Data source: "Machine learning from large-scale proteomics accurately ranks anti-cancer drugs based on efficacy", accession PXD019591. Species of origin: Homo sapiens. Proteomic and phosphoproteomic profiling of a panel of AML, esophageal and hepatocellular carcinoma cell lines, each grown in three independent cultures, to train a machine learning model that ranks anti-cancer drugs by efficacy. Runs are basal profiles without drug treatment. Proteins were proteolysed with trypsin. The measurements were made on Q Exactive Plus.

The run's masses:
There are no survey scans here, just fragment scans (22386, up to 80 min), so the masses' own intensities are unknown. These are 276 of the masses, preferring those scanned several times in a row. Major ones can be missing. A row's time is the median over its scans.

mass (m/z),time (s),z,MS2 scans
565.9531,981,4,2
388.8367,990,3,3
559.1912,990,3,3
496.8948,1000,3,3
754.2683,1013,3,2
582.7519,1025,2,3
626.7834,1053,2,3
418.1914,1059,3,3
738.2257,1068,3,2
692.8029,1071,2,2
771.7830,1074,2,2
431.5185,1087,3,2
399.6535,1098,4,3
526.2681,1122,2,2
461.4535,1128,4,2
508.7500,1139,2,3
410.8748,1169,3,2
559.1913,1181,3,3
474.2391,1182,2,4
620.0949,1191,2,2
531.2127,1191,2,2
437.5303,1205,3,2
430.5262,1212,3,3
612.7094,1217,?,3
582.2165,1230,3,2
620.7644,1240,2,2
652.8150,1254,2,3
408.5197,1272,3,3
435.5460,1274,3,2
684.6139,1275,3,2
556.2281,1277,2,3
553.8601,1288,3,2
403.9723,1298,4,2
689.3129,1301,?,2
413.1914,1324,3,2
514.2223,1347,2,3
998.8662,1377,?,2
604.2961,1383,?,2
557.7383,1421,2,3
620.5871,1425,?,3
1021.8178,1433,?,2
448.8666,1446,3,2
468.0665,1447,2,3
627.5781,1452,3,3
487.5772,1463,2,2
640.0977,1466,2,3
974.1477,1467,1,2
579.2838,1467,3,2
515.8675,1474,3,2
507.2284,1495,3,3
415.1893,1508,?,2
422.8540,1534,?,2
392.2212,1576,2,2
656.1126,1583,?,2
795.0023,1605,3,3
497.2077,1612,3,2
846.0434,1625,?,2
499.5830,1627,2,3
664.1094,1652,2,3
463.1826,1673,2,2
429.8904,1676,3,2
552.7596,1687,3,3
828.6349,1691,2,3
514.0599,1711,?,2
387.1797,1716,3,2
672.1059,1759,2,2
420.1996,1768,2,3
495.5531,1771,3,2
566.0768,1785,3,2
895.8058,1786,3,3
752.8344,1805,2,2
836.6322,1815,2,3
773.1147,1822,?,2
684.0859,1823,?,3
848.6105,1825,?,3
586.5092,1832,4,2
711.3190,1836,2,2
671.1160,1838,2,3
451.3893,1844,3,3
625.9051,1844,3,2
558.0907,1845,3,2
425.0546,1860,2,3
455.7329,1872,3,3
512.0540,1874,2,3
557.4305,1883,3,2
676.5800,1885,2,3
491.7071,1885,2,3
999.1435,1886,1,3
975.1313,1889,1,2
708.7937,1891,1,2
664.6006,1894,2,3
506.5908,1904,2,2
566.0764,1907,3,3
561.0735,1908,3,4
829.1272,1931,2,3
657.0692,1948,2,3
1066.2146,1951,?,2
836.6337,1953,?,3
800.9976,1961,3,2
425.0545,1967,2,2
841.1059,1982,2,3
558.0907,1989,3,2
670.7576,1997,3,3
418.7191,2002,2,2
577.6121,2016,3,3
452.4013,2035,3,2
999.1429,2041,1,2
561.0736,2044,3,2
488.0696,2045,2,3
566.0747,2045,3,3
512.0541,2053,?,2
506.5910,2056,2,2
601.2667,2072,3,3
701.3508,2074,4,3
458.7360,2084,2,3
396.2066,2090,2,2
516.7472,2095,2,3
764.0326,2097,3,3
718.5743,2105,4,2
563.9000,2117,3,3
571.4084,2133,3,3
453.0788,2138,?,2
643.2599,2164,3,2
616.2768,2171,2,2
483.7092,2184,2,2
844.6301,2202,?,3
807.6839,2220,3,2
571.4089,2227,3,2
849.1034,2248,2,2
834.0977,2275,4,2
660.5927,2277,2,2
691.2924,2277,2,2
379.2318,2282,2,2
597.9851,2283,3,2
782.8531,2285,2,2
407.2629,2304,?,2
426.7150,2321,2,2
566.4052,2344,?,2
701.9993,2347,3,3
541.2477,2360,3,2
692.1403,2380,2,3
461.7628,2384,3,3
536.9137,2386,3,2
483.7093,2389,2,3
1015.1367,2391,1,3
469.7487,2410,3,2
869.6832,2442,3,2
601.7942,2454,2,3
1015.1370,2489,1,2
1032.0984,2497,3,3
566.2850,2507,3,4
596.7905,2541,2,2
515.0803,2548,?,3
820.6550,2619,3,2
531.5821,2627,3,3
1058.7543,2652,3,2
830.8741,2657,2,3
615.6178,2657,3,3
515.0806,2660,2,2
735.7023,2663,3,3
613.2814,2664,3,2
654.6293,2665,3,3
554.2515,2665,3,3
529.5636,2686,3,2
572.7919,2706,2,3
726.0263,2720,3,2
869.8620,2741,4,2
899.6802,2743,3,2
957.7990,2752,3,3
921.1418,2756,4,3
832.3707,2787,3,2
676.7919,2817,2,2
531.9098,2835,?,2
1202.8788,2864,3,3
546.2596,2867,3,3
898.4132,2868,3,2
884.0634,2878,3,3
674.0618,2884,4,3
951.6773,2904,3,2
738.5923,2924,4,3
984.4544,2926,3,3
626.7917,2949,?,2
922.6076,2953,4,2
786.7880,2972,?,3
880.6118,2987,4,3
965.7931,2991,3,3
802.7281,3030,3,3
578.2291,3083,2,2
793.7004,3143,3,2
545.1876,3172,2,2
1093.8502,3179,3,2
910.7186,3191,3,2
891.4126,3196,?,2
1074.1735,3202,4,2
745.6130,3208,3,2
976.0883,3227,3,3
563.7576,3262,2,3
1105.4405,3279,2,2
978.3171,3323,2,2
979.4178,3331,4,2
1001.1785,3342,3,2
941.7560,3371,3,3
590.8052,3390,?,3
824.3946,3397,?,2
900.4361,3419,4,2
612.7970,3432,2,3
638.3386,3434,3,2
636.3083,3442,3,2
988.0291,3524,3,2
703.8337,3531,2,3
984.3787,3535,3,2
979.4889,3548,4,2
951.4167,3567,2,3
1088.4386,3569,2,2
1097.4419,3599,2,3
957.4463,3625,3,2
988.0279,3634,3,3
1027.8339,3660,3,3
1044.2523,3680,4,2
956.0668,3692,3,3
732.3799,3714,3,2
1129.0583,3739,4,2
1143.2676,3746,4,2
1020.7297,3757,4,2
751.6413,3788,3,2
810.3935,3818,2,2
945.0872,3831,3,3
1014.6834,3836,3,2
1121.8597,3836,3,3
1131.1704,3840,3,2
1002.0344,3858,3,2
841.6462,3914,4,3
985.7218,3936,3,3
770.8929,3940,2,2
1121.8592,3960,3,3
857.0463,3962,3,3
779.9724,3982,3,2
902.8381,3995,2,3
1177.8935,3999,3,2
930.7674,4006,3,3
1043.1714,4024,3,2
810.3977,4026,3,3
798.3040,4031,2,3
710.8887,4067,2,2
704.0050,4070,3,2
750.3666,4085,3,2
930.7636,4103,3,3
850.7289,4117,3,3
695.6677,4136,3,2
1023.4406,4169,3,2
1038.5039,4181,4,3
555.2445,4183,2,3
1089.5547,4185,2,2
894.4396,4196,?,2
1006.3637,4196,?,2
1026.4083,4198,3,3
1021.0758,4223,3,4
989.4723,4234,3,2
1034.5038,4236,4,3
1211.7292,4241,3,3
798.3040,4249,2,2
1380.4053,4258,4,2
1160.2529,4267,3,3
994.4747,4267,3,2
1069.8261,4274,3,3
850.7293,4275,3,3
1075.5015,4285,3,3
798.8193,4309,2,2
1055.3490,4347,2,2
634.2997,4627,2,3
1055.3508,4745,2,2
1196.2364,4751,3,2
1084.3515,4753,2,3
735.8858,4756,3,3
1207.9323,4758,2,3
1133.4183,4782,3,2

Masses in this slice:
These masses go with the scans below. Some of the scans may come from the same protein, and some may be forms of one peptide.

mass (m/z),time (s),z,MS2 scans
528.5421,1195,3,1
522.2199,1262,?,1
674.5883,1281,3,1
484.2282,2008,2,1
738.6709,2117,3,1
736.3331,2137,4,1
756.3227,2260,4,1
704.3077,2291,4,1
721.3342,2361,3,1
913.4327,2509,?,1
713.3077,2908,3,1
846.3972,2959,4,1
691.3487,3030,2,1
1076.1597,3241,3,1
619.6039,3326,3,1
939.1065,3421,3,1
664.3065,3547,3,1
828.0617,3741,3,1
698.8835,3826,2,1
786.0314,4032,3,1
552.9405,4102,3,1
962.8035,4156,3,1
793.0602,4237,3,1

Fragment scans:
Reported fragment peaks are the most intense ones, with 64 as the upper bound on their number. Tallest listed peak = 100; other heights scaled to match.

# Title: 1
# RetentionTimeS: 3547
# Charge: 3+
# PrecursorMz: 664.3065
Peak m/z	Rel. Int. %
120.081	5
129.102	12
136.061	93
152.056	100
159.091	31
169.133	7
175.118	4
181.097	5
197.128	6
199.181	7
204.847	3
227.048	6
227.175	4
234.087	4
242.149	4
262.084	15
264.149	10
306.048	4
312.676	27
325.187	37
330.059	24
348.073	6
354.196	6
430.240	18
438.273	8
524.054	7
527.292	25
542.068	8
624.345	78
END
Plausible peptides:
- TC(cam)PVQLWVDST(ph)PPPGTR, tentative, 50%
- TC(cam)PVQLWVDS(ph)TPPPGTR, tentative, 40%
The site of the modification is ambiguous.
Annotation for the first candidate: 159.091 W immonium, 175.118 y1, 234.087 a2, 262.084 b2, 264.149 y5^2, 312.676 y6^2, 325.187 internal-PVQ, 354.196 y7-H3PO4^2, 430.240 y4, 438.273 internal-PVQL, 527.292 y5, 624.345 y6

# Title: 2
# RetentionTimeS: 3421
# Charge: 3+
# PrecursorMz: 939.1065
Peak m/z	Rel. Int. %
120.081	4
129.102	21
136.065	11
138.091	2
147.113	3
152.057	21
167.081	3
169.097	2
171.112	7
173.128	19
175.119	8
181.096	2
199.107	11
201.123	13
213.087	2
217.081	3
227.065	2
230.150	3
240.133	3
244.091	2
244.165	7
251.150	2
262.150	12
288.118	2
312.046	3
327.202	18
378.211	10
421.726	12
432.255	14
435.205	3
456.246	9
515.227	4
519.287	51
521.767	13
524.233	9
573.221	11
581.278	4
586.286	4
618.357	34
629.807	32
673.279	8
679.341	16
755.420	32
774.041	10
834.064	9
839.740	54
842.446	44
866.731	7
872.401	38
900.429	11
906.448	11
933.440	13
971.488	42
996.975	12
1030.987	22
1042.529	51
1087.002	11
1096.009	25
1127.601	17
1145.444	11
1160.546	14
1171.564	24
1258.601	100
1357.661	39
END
Plausible peptides:
- VTPTKES(ph)YTEEIVSEAESHVSGISR, fair, 80%
- VTPTKESYT(ph)EEIVSEAESHVSGISR, speculative, 15%
The site of the modification is ambiguous.
Annotation for the first candidate: 171.112 internal-GI, 173.128 a2, 175.119 y1, 181.096 internal-TP-H2O, 199.107 internal-TP, 201.123 b2, 217.081 internal-SE, 230.150 internal-TK, 262.150 y2, 288.118 internal-SEA, 327.202 internal-PTK, 378.211 y7^2, 421.726 y8^2, 432.255 y4, 456.246 internal-PTKE, 519.287 y5, 521.767 y10^2, 586.286 y11^2, 618.357 y6, 629.807 y12^2, 673.279 b11^2, 679.341 y13^2, 755.420 y7, 842.446 y8, 872.401 y23^3, 906.448 parent-H3PO4^3, 971.488 y9, 996.975 y18^2, 1042.529 y10, 1096.009 y20-H3PO4^2, 1171.564 y11, 1258.601 y12, 1357.661 y13

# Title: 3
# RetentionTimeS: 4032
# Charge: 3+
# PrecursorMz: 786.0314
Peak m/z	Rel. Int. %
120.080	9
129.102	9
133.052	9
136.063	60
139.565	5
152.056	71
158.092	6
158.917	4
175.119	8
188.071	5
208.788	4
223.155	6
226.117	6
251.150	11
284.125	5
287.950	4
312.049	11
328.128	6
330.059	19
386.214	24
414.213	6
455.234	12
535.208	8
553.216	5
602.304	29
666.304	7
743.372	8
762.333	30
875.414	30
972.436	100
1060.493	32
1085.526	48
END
Plausible peptides:
- HLYTLDGGDIINALC(cam)FS(ph)PNR, firm, 99%
Annotation: 120.080 F immonium, 158.092 y1-NH3, 175.119 y1, 223.155 a2, 251.150 b2, 386.214 y3, 414.213 b3, 455.234 y4-H3PO4, 535.208 y4-H2O, 553.216 y4, 602.304 y5-H3PO4, 743.372 b6, 762.333 y6-H3PO4, 875.414 y7-H3PO4, 972.436 b9, 1060.493 y9-H3PO4, 1085.526 b10

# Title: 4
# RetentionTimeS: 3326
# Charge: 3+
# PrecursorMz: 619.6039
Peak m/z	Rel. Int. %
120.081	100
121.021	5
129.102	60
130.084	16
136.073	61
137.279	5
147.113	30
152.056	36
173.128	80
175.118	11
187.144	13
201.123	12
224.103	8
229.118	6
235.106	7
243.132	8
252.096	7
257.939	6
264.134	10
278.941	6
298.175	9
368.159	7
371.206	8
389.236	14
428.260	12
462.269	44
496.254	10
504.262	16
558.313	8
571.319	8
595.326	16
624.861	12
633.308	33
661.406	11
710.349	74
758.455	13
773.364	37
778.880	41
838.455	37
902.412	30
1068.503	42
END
Plausible peptides:
- KFGYVDFES(ph)AEDLEK, firm, 99%
Annotation: 120.081 F immonium, 129.102 y1-H2O, 130.084 y1-NH3, 147.113 y1, 201.123 internal-DL-CO, 229.118 internal-DL, 243.132 internal-LE, 368.159 internal-FGY, 389.236 y3, 496.254 b4, 504.262 y4, 595.326 b5, 633.308 y5, 710.349 b6, 773.364 y7-H3PO4, 902.412 y8-H3PO4

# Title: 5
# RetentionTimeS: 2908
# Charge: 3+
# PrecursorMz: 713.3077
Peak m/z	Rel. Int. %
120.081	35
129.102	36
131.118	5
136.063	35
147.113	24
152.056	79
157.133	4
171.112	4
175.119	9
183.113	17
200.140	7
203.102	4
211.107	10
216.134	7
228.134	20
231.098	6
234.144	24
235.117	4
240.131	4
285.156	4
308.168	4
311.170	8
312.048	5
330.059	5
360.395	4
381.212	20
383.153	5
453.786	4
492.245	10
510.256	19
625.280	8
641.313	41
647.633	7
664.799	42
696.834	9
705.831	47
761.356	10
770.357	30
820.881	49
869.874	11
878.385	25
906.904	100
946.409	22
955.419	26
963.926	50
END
Plausible peptides:
- LNGDTEEGFNRLS(ph)DEFSK, firm, 99%
Annotation: 120.081 F immonium, 129.102 y1-H2O, 147.113 y1, 200.140 a2, 203.102 internal-TE-CO, 211.107 b2-NH3, 216.134 y2-H2O, 228.134 b2, 231.098 internal-TE, 234.144 y2, 285.156 b3, 381.212 y3, 383.153 b4-NH3, 492.245 y4-H2O, 510.256 y4, 625.280 y5, 641.313 y11-H3PO4^2, 705.831 y12-H3PO4^2, 770.357 y13-H3PO4^2, 820.881 y14-H3PO4^2, 869.874 y14^2, 878.385 y15-H3PO4^2, 906.904 y16-H3PO4^2, 963.926 y17-H3PO4^2

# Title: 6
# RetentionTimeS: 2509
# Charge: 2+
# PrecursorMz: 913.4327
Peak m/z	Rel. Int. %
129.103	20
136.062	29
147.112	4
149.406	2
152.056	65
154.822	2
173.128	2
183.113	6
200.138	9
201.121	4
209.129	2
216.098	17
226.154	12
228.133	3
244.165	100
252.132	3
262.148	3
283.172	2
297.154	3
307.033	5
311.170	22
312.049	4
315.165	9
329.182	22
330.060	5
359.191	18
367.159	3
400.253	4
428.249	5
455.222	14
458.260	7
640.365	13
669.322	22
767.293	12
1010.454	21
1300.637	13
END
Plausible peptides:
- LSQVSDSVSGQT(ph)VVDPK, good, 85%
- LSQVSDSVS(ph)GQTVVDPK, speculative, 15%
The site of the modification is ambiguous.
Annotation for the first candidate: 129.103 y1-H2O, 147.112 y1, 173.128 a2, 183.113 b2-H2O, 200.138 internal-QV-CO, 201.121 b2, 216.098 internal-SQ, 226.154 y2-H2O, 228.133 internal-QV, 244.165 y2, 297.154 internal-SQV-H2O, 311.170 b3-H2O, 315.165 internal-SQV, 329.182 b3, 359.191 y3, 400.253 a4, 428.249 b4, 458.260 y4, 640.365 y6-H3PO4, 1010.454 y9, 1300.637 y13-H3PO4

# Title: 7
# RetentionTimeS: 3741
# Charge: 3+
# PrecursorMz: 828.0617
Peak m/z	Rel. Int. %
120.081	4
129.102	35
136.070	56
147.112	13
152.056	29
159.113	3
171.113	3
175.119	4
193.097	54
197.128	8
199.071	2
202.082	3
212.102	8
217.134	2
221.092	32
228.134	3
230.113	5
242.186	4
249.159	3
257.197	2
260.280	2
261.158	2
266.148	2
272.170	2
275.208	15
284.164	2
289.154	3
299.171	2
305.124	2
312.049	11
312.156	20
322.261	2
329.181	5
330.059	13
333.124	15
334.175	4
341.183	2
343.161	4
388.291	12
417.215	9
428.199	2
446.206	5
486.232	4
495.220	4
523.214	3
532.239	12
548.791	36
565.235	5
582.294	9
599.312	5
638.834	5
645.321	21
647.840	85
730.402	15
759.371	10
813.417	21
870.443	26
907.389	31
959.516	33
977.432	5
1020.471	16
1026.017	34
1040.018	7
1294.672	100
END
Plausible peptides:
- GYLT(ph)DLNSMIPTHGGDINDIKK, firm, 99%
Annotation: 129.102 y1-H2O, 147.112 y1, 193.097 a2, 202.082 internal-NS, 221.092 b2, 228.134 internal-LN, 242.186 internal-IK, 257.197 y2-H2O, 275.208 y2, 333.124 internal-NSM, 334.175 b3, 343.161 internal-DLN, 388.291 y3, 417.215 b4-H3PO4, 446.206 internal-LNSM, 523.214 internal-LT(ph)DL, 532.239 b5-H3PO4, 548.791 y10^2, 565.235 internal-PTHGGD, 599.312 y11^2, 638.834 y12-H2O^2, 645.321 b6-H3PO4, 647.840 y12^2, 759.371 b7-H3PO4, 813.417 y15^2, 870.443 y16^2, 959.516 y9, 977.432 b9-H3PO4, 1026.017 y19-H3PO4^2, 1294.672 y12

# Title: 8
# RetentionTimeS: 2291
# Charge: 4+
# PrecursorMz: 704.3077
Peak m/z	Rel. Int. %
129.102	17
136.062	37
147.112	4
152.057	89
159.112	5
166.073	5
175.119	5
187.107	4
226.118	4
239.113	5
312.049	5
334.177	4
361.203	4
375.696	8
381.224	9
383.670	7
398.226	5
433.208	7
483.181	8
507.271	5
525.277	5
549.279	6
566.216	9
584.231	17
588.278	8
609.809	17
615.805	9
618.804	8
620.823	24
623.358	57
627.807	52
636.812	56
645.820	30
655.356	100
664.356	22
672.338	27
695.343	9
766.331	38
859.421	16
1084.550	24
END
Plausible peptides:
- HTEDTIS(ph)VASSLHSSPPAS(ph)PQGSPHK, tentative, 45%
- HTEDTIS(ph)VASSLHSS(ph)PPASPQGSPHK, speculative, 15%
- HTEDTISVASSLHSS(ph)PPAS(ph)PQGSPHK, speculative, 5%
- another sequence or form, speculative, 35%
The site of the modification is ambiguous.
Annotation for the first candidate: 129.102 y1-H2O, 147.112 y1, 226.118 y4-NH3^2, 239.113 b2, 375.696 y7^2, 381.224 y3, 383.670 b7-H3PO4^2, 433.208 b8-H3PO4^2, 483.181 b4, 507.271 y5-H2O, 525.277 y5, 566.216 b5-H2O, 584.231 b5, 766.331 b7-H3PO4, 1084.550 y11-H3PO4

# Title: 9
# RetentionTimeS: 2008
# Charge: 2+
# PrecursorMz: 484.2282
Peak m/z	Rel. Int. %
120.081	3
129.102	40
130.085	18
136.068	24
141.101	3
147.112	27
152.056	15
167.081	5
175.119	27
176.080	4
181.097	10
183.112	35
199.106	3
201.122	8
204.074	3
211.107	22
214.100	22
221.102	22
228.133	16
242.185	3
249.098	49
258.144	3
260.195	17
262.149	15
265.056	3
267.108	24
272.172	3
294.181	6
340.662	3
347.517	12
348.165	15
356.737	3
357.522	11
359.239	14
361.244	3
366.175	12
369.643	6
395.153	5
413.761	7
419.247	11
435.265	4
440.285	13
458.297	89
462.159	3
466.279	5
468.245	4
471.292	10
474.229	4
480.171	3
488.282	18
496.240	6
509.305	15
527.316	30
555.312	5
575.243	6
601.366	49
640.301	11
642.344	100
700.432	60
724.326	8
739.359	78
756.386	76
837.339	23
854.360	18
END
Plausible peptides:
- LNDS(ph)PTLK, firm, 99%
Annotation: 129.102 y1-H2O, 130.085 y1-NH3, 147.112 y1, 211.107 b2-NH3, 228.133 b2, 242.185 y2-H2O, 260.195 y2, 361.244 y3, 440.285 y4-H2O, 458.297 y4, 527.316 y5-H3PO4, 642.344 y6-H3PO4, 756.386 y7-H3PO4, 837.339 y7-NH3, 854.360 y7

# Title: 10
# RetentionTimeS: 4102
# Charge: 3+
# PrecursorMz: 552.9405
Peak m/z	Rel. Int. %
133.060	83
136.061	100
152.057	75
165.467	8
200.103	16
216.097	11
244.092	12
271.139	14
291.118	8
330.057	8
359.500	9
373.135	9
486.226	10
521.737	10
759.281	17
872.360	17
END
Plausible peptides:
- NEEDAAELVALAQAVN, good, 90%
Annotation: 133.060 y1, 216.097 a2, 244.092 b2, 271.139 internal-AQA, 373.135 b3, 759.281 b7, 872.360 b8

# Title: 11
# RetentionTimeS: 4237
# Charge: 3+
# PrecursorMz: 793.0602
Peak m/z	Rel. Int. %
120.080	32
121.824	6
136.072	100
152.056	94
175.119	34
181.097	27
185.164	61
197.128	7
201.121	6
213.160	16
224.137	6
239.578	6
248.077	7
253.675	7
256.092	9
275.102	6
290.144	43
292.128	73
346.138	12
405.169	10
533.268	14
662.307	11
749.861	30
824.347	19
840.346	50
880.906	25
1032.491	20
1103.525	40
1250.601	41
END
Plausible peptides:
- LVYQIFDTFFAEQIEKDDR, firm, 99%
Annotation: 120.080 F immonium, 175.119 y1, 185.164 a2, 213.160 b2, 290.144 y2, 292.128 internal-YQ, 405.169 y3, 533.268 y4, 662.307 y5, 749.861 y12^2, 880.906 y14^2, 1032.491 y8, 1103.525 y9, 1250.601 y10

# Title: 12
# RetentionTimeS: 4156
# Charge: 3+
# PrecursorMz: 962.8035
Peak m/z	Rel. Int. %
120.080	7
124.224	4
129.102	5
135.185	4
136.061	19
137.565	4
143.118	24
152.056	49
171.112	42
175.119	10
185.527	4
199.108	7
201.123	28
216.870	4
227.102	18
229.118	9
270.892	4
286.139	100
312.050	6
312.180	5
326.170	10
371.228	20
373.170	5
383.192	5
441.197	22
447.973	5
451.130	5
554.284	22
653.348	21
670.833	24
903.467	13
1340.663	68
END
Plausible peptides:
- GLDIPEVDLVIQSS(ph)PPQDVESYIHR, fair, 75%
- GLDIPEVDLVIQS(ph)SPPQDVESYIHR, speculative, 15%
The site of the modification is ambiguous.
Annotation for the first candidate: 143.118 a2, 171.112 b2, 175.119 y1, 199.108 internal-PE-CO, 201.123 internal-LD-CO, 227.102 internal-PE, 229.118 internal-LD, 286.139 b3, 312.180 y2, 326.170 internal-DIP, 441.197 internal-PEVD, 554.284 internal-PEVDL, 653.348 internal-PEVDLV, 670.833 y11^2, 903.467 y7, 1340.663 y11

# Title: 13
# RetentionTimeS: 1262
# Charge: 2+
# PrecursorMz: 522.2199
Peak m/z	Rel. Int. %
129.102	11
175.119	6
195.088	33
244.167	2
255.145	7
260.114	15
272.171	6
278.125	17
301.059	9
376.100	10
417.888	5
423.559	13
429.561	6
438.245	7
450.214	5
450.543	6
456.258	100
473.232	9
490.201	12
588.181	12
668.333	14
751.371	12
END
Plausible peptides:
- HGT(ph)PDPSPR, firm, 99%
Annotation: 175.119 y1, 195.088 b2, 255.145 y2-NH3, 272.171 y2, 278.125 b3-H3PO4, 376.100 b3, 438.245 y4-H2O, 456.258 y4, 473.232 parent-H3PO4^2, 490.201 b5-H3PO4, 588.181 b5, 668.333 y6, 751.371 y7-H3PO4

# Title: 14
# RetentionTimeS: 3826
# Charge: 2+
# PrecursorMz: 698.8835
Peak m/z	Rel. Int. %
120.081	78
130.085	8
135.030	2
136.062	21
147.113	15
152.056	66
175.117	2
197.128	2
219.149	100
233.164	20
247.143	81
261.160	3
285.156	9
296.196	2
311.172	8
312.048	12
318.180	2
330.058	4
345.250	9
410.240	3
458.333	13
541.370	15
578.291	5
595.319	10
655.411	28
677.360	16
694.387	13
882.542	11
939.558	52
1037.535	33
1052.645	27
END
Plausible peptides:
- VFIGNLNT(ph)LVVK, firm, 99%
Annotation: 120.081 F immonium, 130.085 y1-NH3, 147.113 y1, 219.149 a2, 233.164 internal-FI-CO, 247.143 b2, 261.160 internal-FI, 285.156 internal-IGN, 318.180 internal-FIG, 345.250 y3, 458.333 y4, 541.370 y5-H3PO4, 655.411 y6-H3PO4, 882.542 y8-H3PO4, 939.558 y9-H3PO4, 1037.535 y9, 1052.645 y10-H3PO4

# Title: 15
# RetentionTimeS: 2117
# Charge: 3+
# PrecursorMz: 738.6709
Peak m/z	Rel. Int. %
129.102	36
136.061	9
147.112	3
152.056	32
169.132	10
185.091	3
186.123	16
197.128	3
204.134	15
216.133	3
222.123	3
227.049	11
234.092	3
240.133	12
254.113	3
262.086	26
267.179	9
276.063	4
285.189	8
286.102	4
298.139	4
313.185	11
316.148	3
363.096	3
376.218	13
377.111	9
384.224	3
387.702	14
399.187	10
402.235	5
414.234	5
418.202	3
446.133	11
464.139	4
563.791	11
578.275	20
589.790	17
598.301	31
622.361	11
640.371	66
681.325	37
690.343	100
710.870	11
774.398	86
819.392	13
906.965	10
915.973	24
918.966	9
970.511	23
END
Plausible peptides:
- TC(cam)DSITPSKSS(ph)PVPVSDTQK, fair, 70%
- TC(cam)DSITPSKS(ph)SPVPVSDTQK, speculative, 10%
- TC(cam)DSIT(ph)PSKSSPVPVSDTQK, speculative, 10%
The site of the modification is ambiguous.
Annotation for the first candidate: 129.102 y1-H2O, 147.112 y1, 234.092 a2, 262.086 b2, 298.139 internal-DSI-H2O, 313.185 internal-PSK, 316.148 internal-DSI, 363.096 internal-C(cam)DS, 376.218 y3, 377.111 b3, 387.702 y7^2, 399.187 internal-PVSD, 414.234 internal-TPSK, 446.133 b4-H2O, 464.139 b4, 563.791 y11-H3PO4^2, 578.275 y5, 774.398 y7, 819.392 y15^2, 970.511 y9

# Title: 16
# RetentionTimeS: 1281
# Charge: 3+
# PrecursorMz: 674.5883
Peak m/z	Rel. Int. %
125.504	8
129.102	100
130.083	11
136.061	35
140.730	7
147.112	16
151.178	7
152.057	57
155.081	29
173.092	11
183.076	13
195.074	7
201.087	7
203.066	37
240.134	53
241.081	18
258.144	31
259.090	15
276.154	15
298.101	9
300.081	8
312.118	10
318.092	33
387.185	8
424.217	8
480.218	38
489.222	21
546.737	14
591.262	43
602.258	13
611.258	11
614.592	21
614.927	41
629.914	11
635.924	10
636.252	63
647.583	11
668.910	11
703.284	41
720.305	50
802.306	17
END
Plausible peptides:
- QKM(ox)DS(ph)DEDEKEGEEEK, good, 90%
Annotation: 129.102 y1-H2O, 147.112 y1, 240.134 b2-NH3, 258.144 y2-H2O, 276.154 y2, 387.185 y3-H2O, 480.218 y8-H2O^2, 489.222 y8^2, 546.737 y9^2, 591.262 y5, 602.258 y10-H2O^2, 611.258 y10^2, 668.910 parent-NH3^3, 720.305 y6

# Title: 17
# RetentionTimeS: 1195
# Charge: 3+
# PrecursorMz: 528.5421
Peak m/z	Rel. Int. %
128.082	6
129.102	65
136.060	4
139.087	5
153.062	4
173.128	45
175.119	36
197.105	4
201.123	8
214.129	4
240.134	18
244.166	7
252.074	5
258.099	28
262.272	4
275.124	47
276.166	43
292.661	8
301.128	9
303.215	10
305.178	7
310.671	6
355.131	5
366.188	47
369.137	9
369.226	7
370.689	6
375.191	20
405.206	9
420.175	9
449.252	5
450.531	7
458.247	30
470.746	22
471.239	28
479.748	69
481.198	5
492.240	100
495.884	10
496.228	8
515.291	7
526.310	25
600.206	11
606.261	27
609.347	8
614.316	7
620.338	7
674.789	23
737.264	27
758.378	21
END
Plausible peptides:
- HHYDS(ph)DEKSETR, firm, 99%
Annotation: 175.119 y1, 275.124 b2, 276.166 y2, 301.128 internal-HY, 310.671 y5^2, 366.188 y6-H2O^2, 369.137 b6-H3PO4^2, 375.191 y6^2, 405.206 y3, 420.175 b3-H2O, 492.240 y4, 495.884 parent-H3PO4^3, 606.261 y10-H3PO4^2, 620.338 y5, 674.789 y11-H3PO4^2, 737.264 b6-H3PO4

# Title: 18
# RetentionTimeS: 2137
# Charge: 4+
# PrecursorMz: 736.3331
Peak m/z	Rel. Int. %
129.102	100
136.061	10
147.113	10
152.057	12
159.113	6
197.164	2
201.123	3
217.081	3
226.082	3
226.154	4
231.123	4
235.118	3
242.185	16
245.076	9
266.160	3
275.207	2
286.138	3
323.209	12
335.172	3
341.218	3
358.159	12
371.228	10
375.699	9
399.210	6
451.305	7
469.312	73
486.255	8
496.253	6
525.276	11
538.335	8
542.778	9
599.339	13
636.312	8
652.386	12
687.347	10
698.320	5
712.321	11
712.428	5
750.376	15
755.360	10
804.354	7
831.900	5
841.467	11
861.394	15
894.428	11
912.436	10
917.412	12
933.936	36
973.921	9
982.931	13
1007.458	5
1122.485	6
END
Plausible peptides:
- KHTEDTISVASSLHSS(ph)PPAS(ph)PQGSPHK, tentative, 50%
- KHTEDTISVASSLHS(ph)SPPAS(ph)PQGSPHK, speculative, 15%
- KHTEDTISVAS(ph)SLHSSPPAS(ph)PQGSPHK, speculative, 10%
- KHTEDTISVASS(ph)LHSSPPAS(ph)PQGSPHK, speculative, 10%
The site of the modification is ambiguous.
Annotation for the first candidate: 129.102 y1-H2O, 147.113 y1, 266.160 b2, 371.228 internal-ISVA, 375.699 y7^2, 496.253 b4, 525.276 y5, 542.778 y11-H3PO4^2, 636.312 y6-NH3, 712.321 b6, 750.376 y7, 831.900 b16-H3PO4^2, 894.428 b8-H2O, 912.436 b8, 917.412 y18-H3PO4^2

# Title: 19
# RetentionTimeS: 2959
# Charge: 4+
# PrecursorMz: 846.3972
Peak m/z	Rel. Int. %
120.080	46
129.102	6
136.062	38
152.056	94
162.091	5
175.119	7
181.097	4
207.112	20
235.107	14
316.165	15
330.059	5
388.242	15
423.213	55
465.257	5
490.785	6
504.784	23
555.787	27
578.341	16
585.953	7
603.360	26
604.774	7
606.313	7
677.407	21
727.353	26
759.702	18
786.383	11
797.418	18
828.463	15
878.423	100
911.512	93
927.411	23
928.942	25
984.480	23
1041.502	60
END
Plausible peptides:
- FSVIRPQT(ph)PPPQTPSSC(cam)LTPVS(ph)PGTSDGRR, good, 85%
- another sequence or form, speculative, 15%
Annotation: 120.080 F immonium, 175.119 y1, 207.112 a2, 235.107 b2, 316.165 b3-H2O, 388.242 y3, 423.213 y8^2, 504.784 b9-H3PO4^2, 555.787 y11-H3PO4^2, 603.360 b5, 604.774 y11^2, 606.313 y12-H3PO4^2, 786.383 y15-H3PO4^2, 828.463 b7, 878.423 y17-H3PO4^2, 911.512 b8-H3PO4, 927.411 y17^2, 928.942 y18-H3PO4^2, 1041.502 y20-H3PO4^2

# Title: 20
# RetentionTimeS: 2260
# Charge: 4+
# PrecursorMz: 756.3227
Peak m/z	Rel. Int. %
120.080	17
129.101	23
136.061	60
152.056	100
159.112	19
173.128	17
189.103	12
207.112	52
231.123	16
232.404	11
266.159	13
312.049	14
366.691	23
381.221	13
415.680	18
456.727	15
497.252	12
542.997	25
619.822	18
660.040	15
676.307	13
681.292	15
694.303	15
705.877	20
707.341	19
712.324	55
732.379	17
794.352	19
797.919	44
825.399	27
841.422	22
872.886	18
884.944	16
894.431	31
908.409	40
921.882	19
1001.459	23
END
Plausible peptides:
- KHTEDTISVASSLHSS(ph)PPAS(ph)PQGS(ph)PHK, speculative, 20%
- KHTEDTISVASSLHS(ph)S(ph)PPASPQGS(ph)PHK, speculative, 10%
- KHTEDTISVASSLHS(ph)SPPAS(ph)PQGS(ph)PHK, speculative, 10%
- KHTEDTISVASS(ph)LHSS(ph)PPASPQGS(ph)PHK, speculative, 5%
- another sequence or form, tentative, 55%
The site of the modification is ambiguous.
Annotation for the first candidate: 129.101 y1-H2O, 266.159 b2, 366.691 y7-H3PO4^2, 381.221 y3, 415.680 y7^2, 456.727 b8^2, 497.252 b9-H2O^2, 694.303 b6-H2O, 712.324 b6, 732.379 y7-H3PO4, 825.399 b7, 894.431 b8-H2O, 921.882 y17-H3PO4^2

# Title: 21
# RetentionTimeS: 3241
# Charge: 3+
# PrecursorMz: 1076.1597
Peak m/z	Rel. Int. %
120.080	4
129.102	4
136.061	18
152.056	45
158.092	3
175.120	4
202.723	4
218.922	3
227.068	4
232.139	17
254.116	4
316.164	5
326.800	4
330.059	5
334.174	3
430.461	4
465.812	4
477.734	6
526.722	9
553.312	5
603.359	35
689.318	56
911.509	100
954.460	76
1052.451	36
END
Against scan 19, this peptide measures about 156.10 Da lighter. Recurring here: scan 19's b5 and y1. Moved by the same mass, divided by the ion's charge: scan 19's y3 to 232.139 (y2 here), y11^2 to 526.722 (y10^2 here).
Plausible peptides:
- FSVIRPQT(ph)PPPQTPSSC(cam)LTPVS(ph)PGTSDGR, fair, 75%
- FSVIRPQTPPPQT(ph)PSSC(cam)LTPVS(ph)PGTSDGR, speculative, 5%
- another sequence or form, speculative, 20%
The site of the modification is ambiguous.
Annotation for the first candidate: 120.080 F immonium, 158.092 y1-NH3, 175.120 y1, 232.139 y2, 316.164 b3-H2O, 334.174 b3, 477.734 y10-H3PO4^2, 526.722 y10^2, 553.312 b10-H3PO4^2, 603.359 b5, 689.318 y7, 911.509 b8-H3PO4, 954.460 y10-H3PO4

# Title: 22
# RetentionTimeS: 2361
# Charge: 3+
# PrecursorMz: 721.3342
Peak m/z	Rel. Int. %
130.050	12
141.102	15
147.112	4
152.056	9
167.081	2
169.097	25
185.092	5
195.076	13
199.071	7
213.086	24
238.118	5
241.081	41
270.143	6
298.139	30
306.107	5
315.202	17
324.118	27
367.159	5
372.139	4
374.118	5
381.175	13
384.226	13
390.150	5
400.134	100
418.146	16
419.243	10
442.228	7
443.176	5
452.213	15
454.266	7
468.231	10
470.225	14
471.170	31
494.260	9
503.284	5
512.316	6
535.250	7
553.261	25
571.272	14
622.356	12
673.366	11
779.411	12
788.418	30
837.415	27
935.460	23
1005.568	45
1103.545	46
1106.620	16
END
Plausible peptides: no reliable match

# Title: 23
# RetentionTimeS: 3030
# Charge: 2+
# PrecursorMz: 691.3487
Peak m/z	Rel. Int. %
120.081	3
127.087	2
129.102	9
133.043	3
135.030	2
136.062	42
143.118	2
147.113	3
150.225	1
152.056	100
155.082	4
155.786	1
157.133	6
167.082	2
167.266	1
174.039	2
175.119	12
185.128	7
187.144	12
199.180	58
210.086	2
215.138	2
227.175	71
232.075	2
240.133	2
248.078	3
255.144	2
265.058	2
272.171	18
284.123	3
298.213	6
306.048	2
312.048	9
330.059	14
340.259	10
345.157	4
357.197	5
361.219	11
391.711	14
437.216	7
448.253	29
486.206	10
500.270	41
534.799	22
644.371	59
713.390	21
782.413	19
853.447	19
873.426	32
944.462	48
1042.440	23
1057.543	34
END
Plausible peptides:
- ILIAC(cam)S(ph)PVSSVR, firm, 99%
Annotation: 133.043 C(cam) immonium, 157.133 internal-IA-CO, 175.119 y1, 185.128 internal-IA, 199.180 a2, 227.175 b2, 232.075 internal-AC(cam), 265.058 internal-S(ph)P, 298.213 internal-LIA, 340.259 b3, 345.157 internal-IAC(cam), 357.197 y7-H3PO4^2, 361.219 y3, 437.216 y8-H3PO4^2, 448.253 y4, 486.206 y8^2, 644.371 y6, 713.390 y7-H3PO4, 873.426 y8-H3PO4, 944.462 y9-H3PO4, 1042.440 y9, 1057.543 y10-H3PO4

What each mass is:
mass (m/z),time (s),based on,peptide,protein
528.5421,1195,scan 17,HHYDS(ph)DEKSETR,DDX50
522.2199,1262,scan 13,HGT(ph)PDPSPR,BUD13
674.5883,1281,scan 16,QKM(ox)DS(ph)DEDEKEGEEEK,IWS1
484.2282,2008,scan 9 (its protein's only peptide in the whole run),LNDS(ph)PTLK,SETD2 (rests on one peptide)
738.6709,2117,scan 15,TC(cam)DSITPSKSS(ph)PVPVSDTQK (site uncertain),NOL8
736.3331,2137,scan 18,KHTEDTISVASSLHSS(ph)PPAS(ph)PQGSPHK (site uncertain),RAPGEF6
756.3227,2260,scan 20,KHTEDTISVASSLHSS(ph)PPAS(ph)PQGS(ph)PHK (only a guess),"RAPGEF6, if the peptide is right"
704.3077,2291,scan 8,HTEDTIS(ph)VASSLHSSPPAS(ph)PQGSPHK (only a guess),"RAPGEF6, if the peptide is right"
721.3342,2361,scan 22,unknown,-
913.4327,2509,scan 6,LSQVSDSVSGQT(ph)VVDPK (site uncertain),PRPF6
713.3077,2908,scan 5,LNGDTEEGFNRLS(ph)DEFSK,DDX50
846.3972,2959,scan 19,FSVIRPQT(ph)PPPQTPSSC(cam)LTPVS(ph)PGTSDGRR,SLX4
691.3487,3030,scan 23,ILIAC(cam)S(ph)PVSSVR,DNTTIP2
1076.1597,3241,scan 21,FSVIRPQT(ph)PPPQTPSSC(cam)LTPVS(ph)PGTSDGR (site uncertain),SLX4
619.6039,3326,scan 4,KFGYVDFES(ph)AEDLEK,NCL
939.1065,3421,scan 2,VTPTKES(ph)YTEEIVSEAESHVSGISR (site uncertain),DNTTIP2
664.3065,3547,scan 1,TC(cam)PVQLWVDST(ph)PPPGTR (site uncertain),TP53
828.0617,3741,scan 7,GYLT(ph)DLNSMIPTHGGDINDIKK,PRPF6
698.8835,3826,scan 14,VFIGNLNT(ph)LVVK,HNRNPC (or a close relative)
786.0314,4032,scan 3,HLYTLDGGDIINALC(cam)FS(ph)PNR,RACK1
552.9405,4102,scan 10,NEEDAAELVALAQAVN,UBA1
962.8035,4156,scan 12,GLDIPEVDLVIQSS(ph)PPQDVESYIHR (site uncertain),DDX50
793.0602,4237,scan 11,LVYQIFDTFFAEQIEKDDR,DNMT1

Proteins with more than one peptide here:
- Scans 2 and 23: 2 peptides of Deoxynucleotidyltransferase terminal-interacting protein 2 (DNTTIP2, Q5QJE6). These scans cover residues 112-123 and 128-152 of its 756 residues.
- Scans 5, 12 and 17: 3 peptides of ATP-dependent RNA helicase DDX50 (DDX50, Q9BQ39). These scans cover residues 37-48, 70-87 and 451-475 of its 737 residues.
- Scans 6 and 7: 2 peptides of Pre-mRNA-processing factor 6 (PRPF6, O94906). These scans cover residues 255-293 of its 941 residues.
- Scans 19 and 21: 2 peptides of Structure-specific endonuclease subunit SLX4 (SLX4, Q8IY92). These scans cover residues 1308-1337 of its 1834 residues.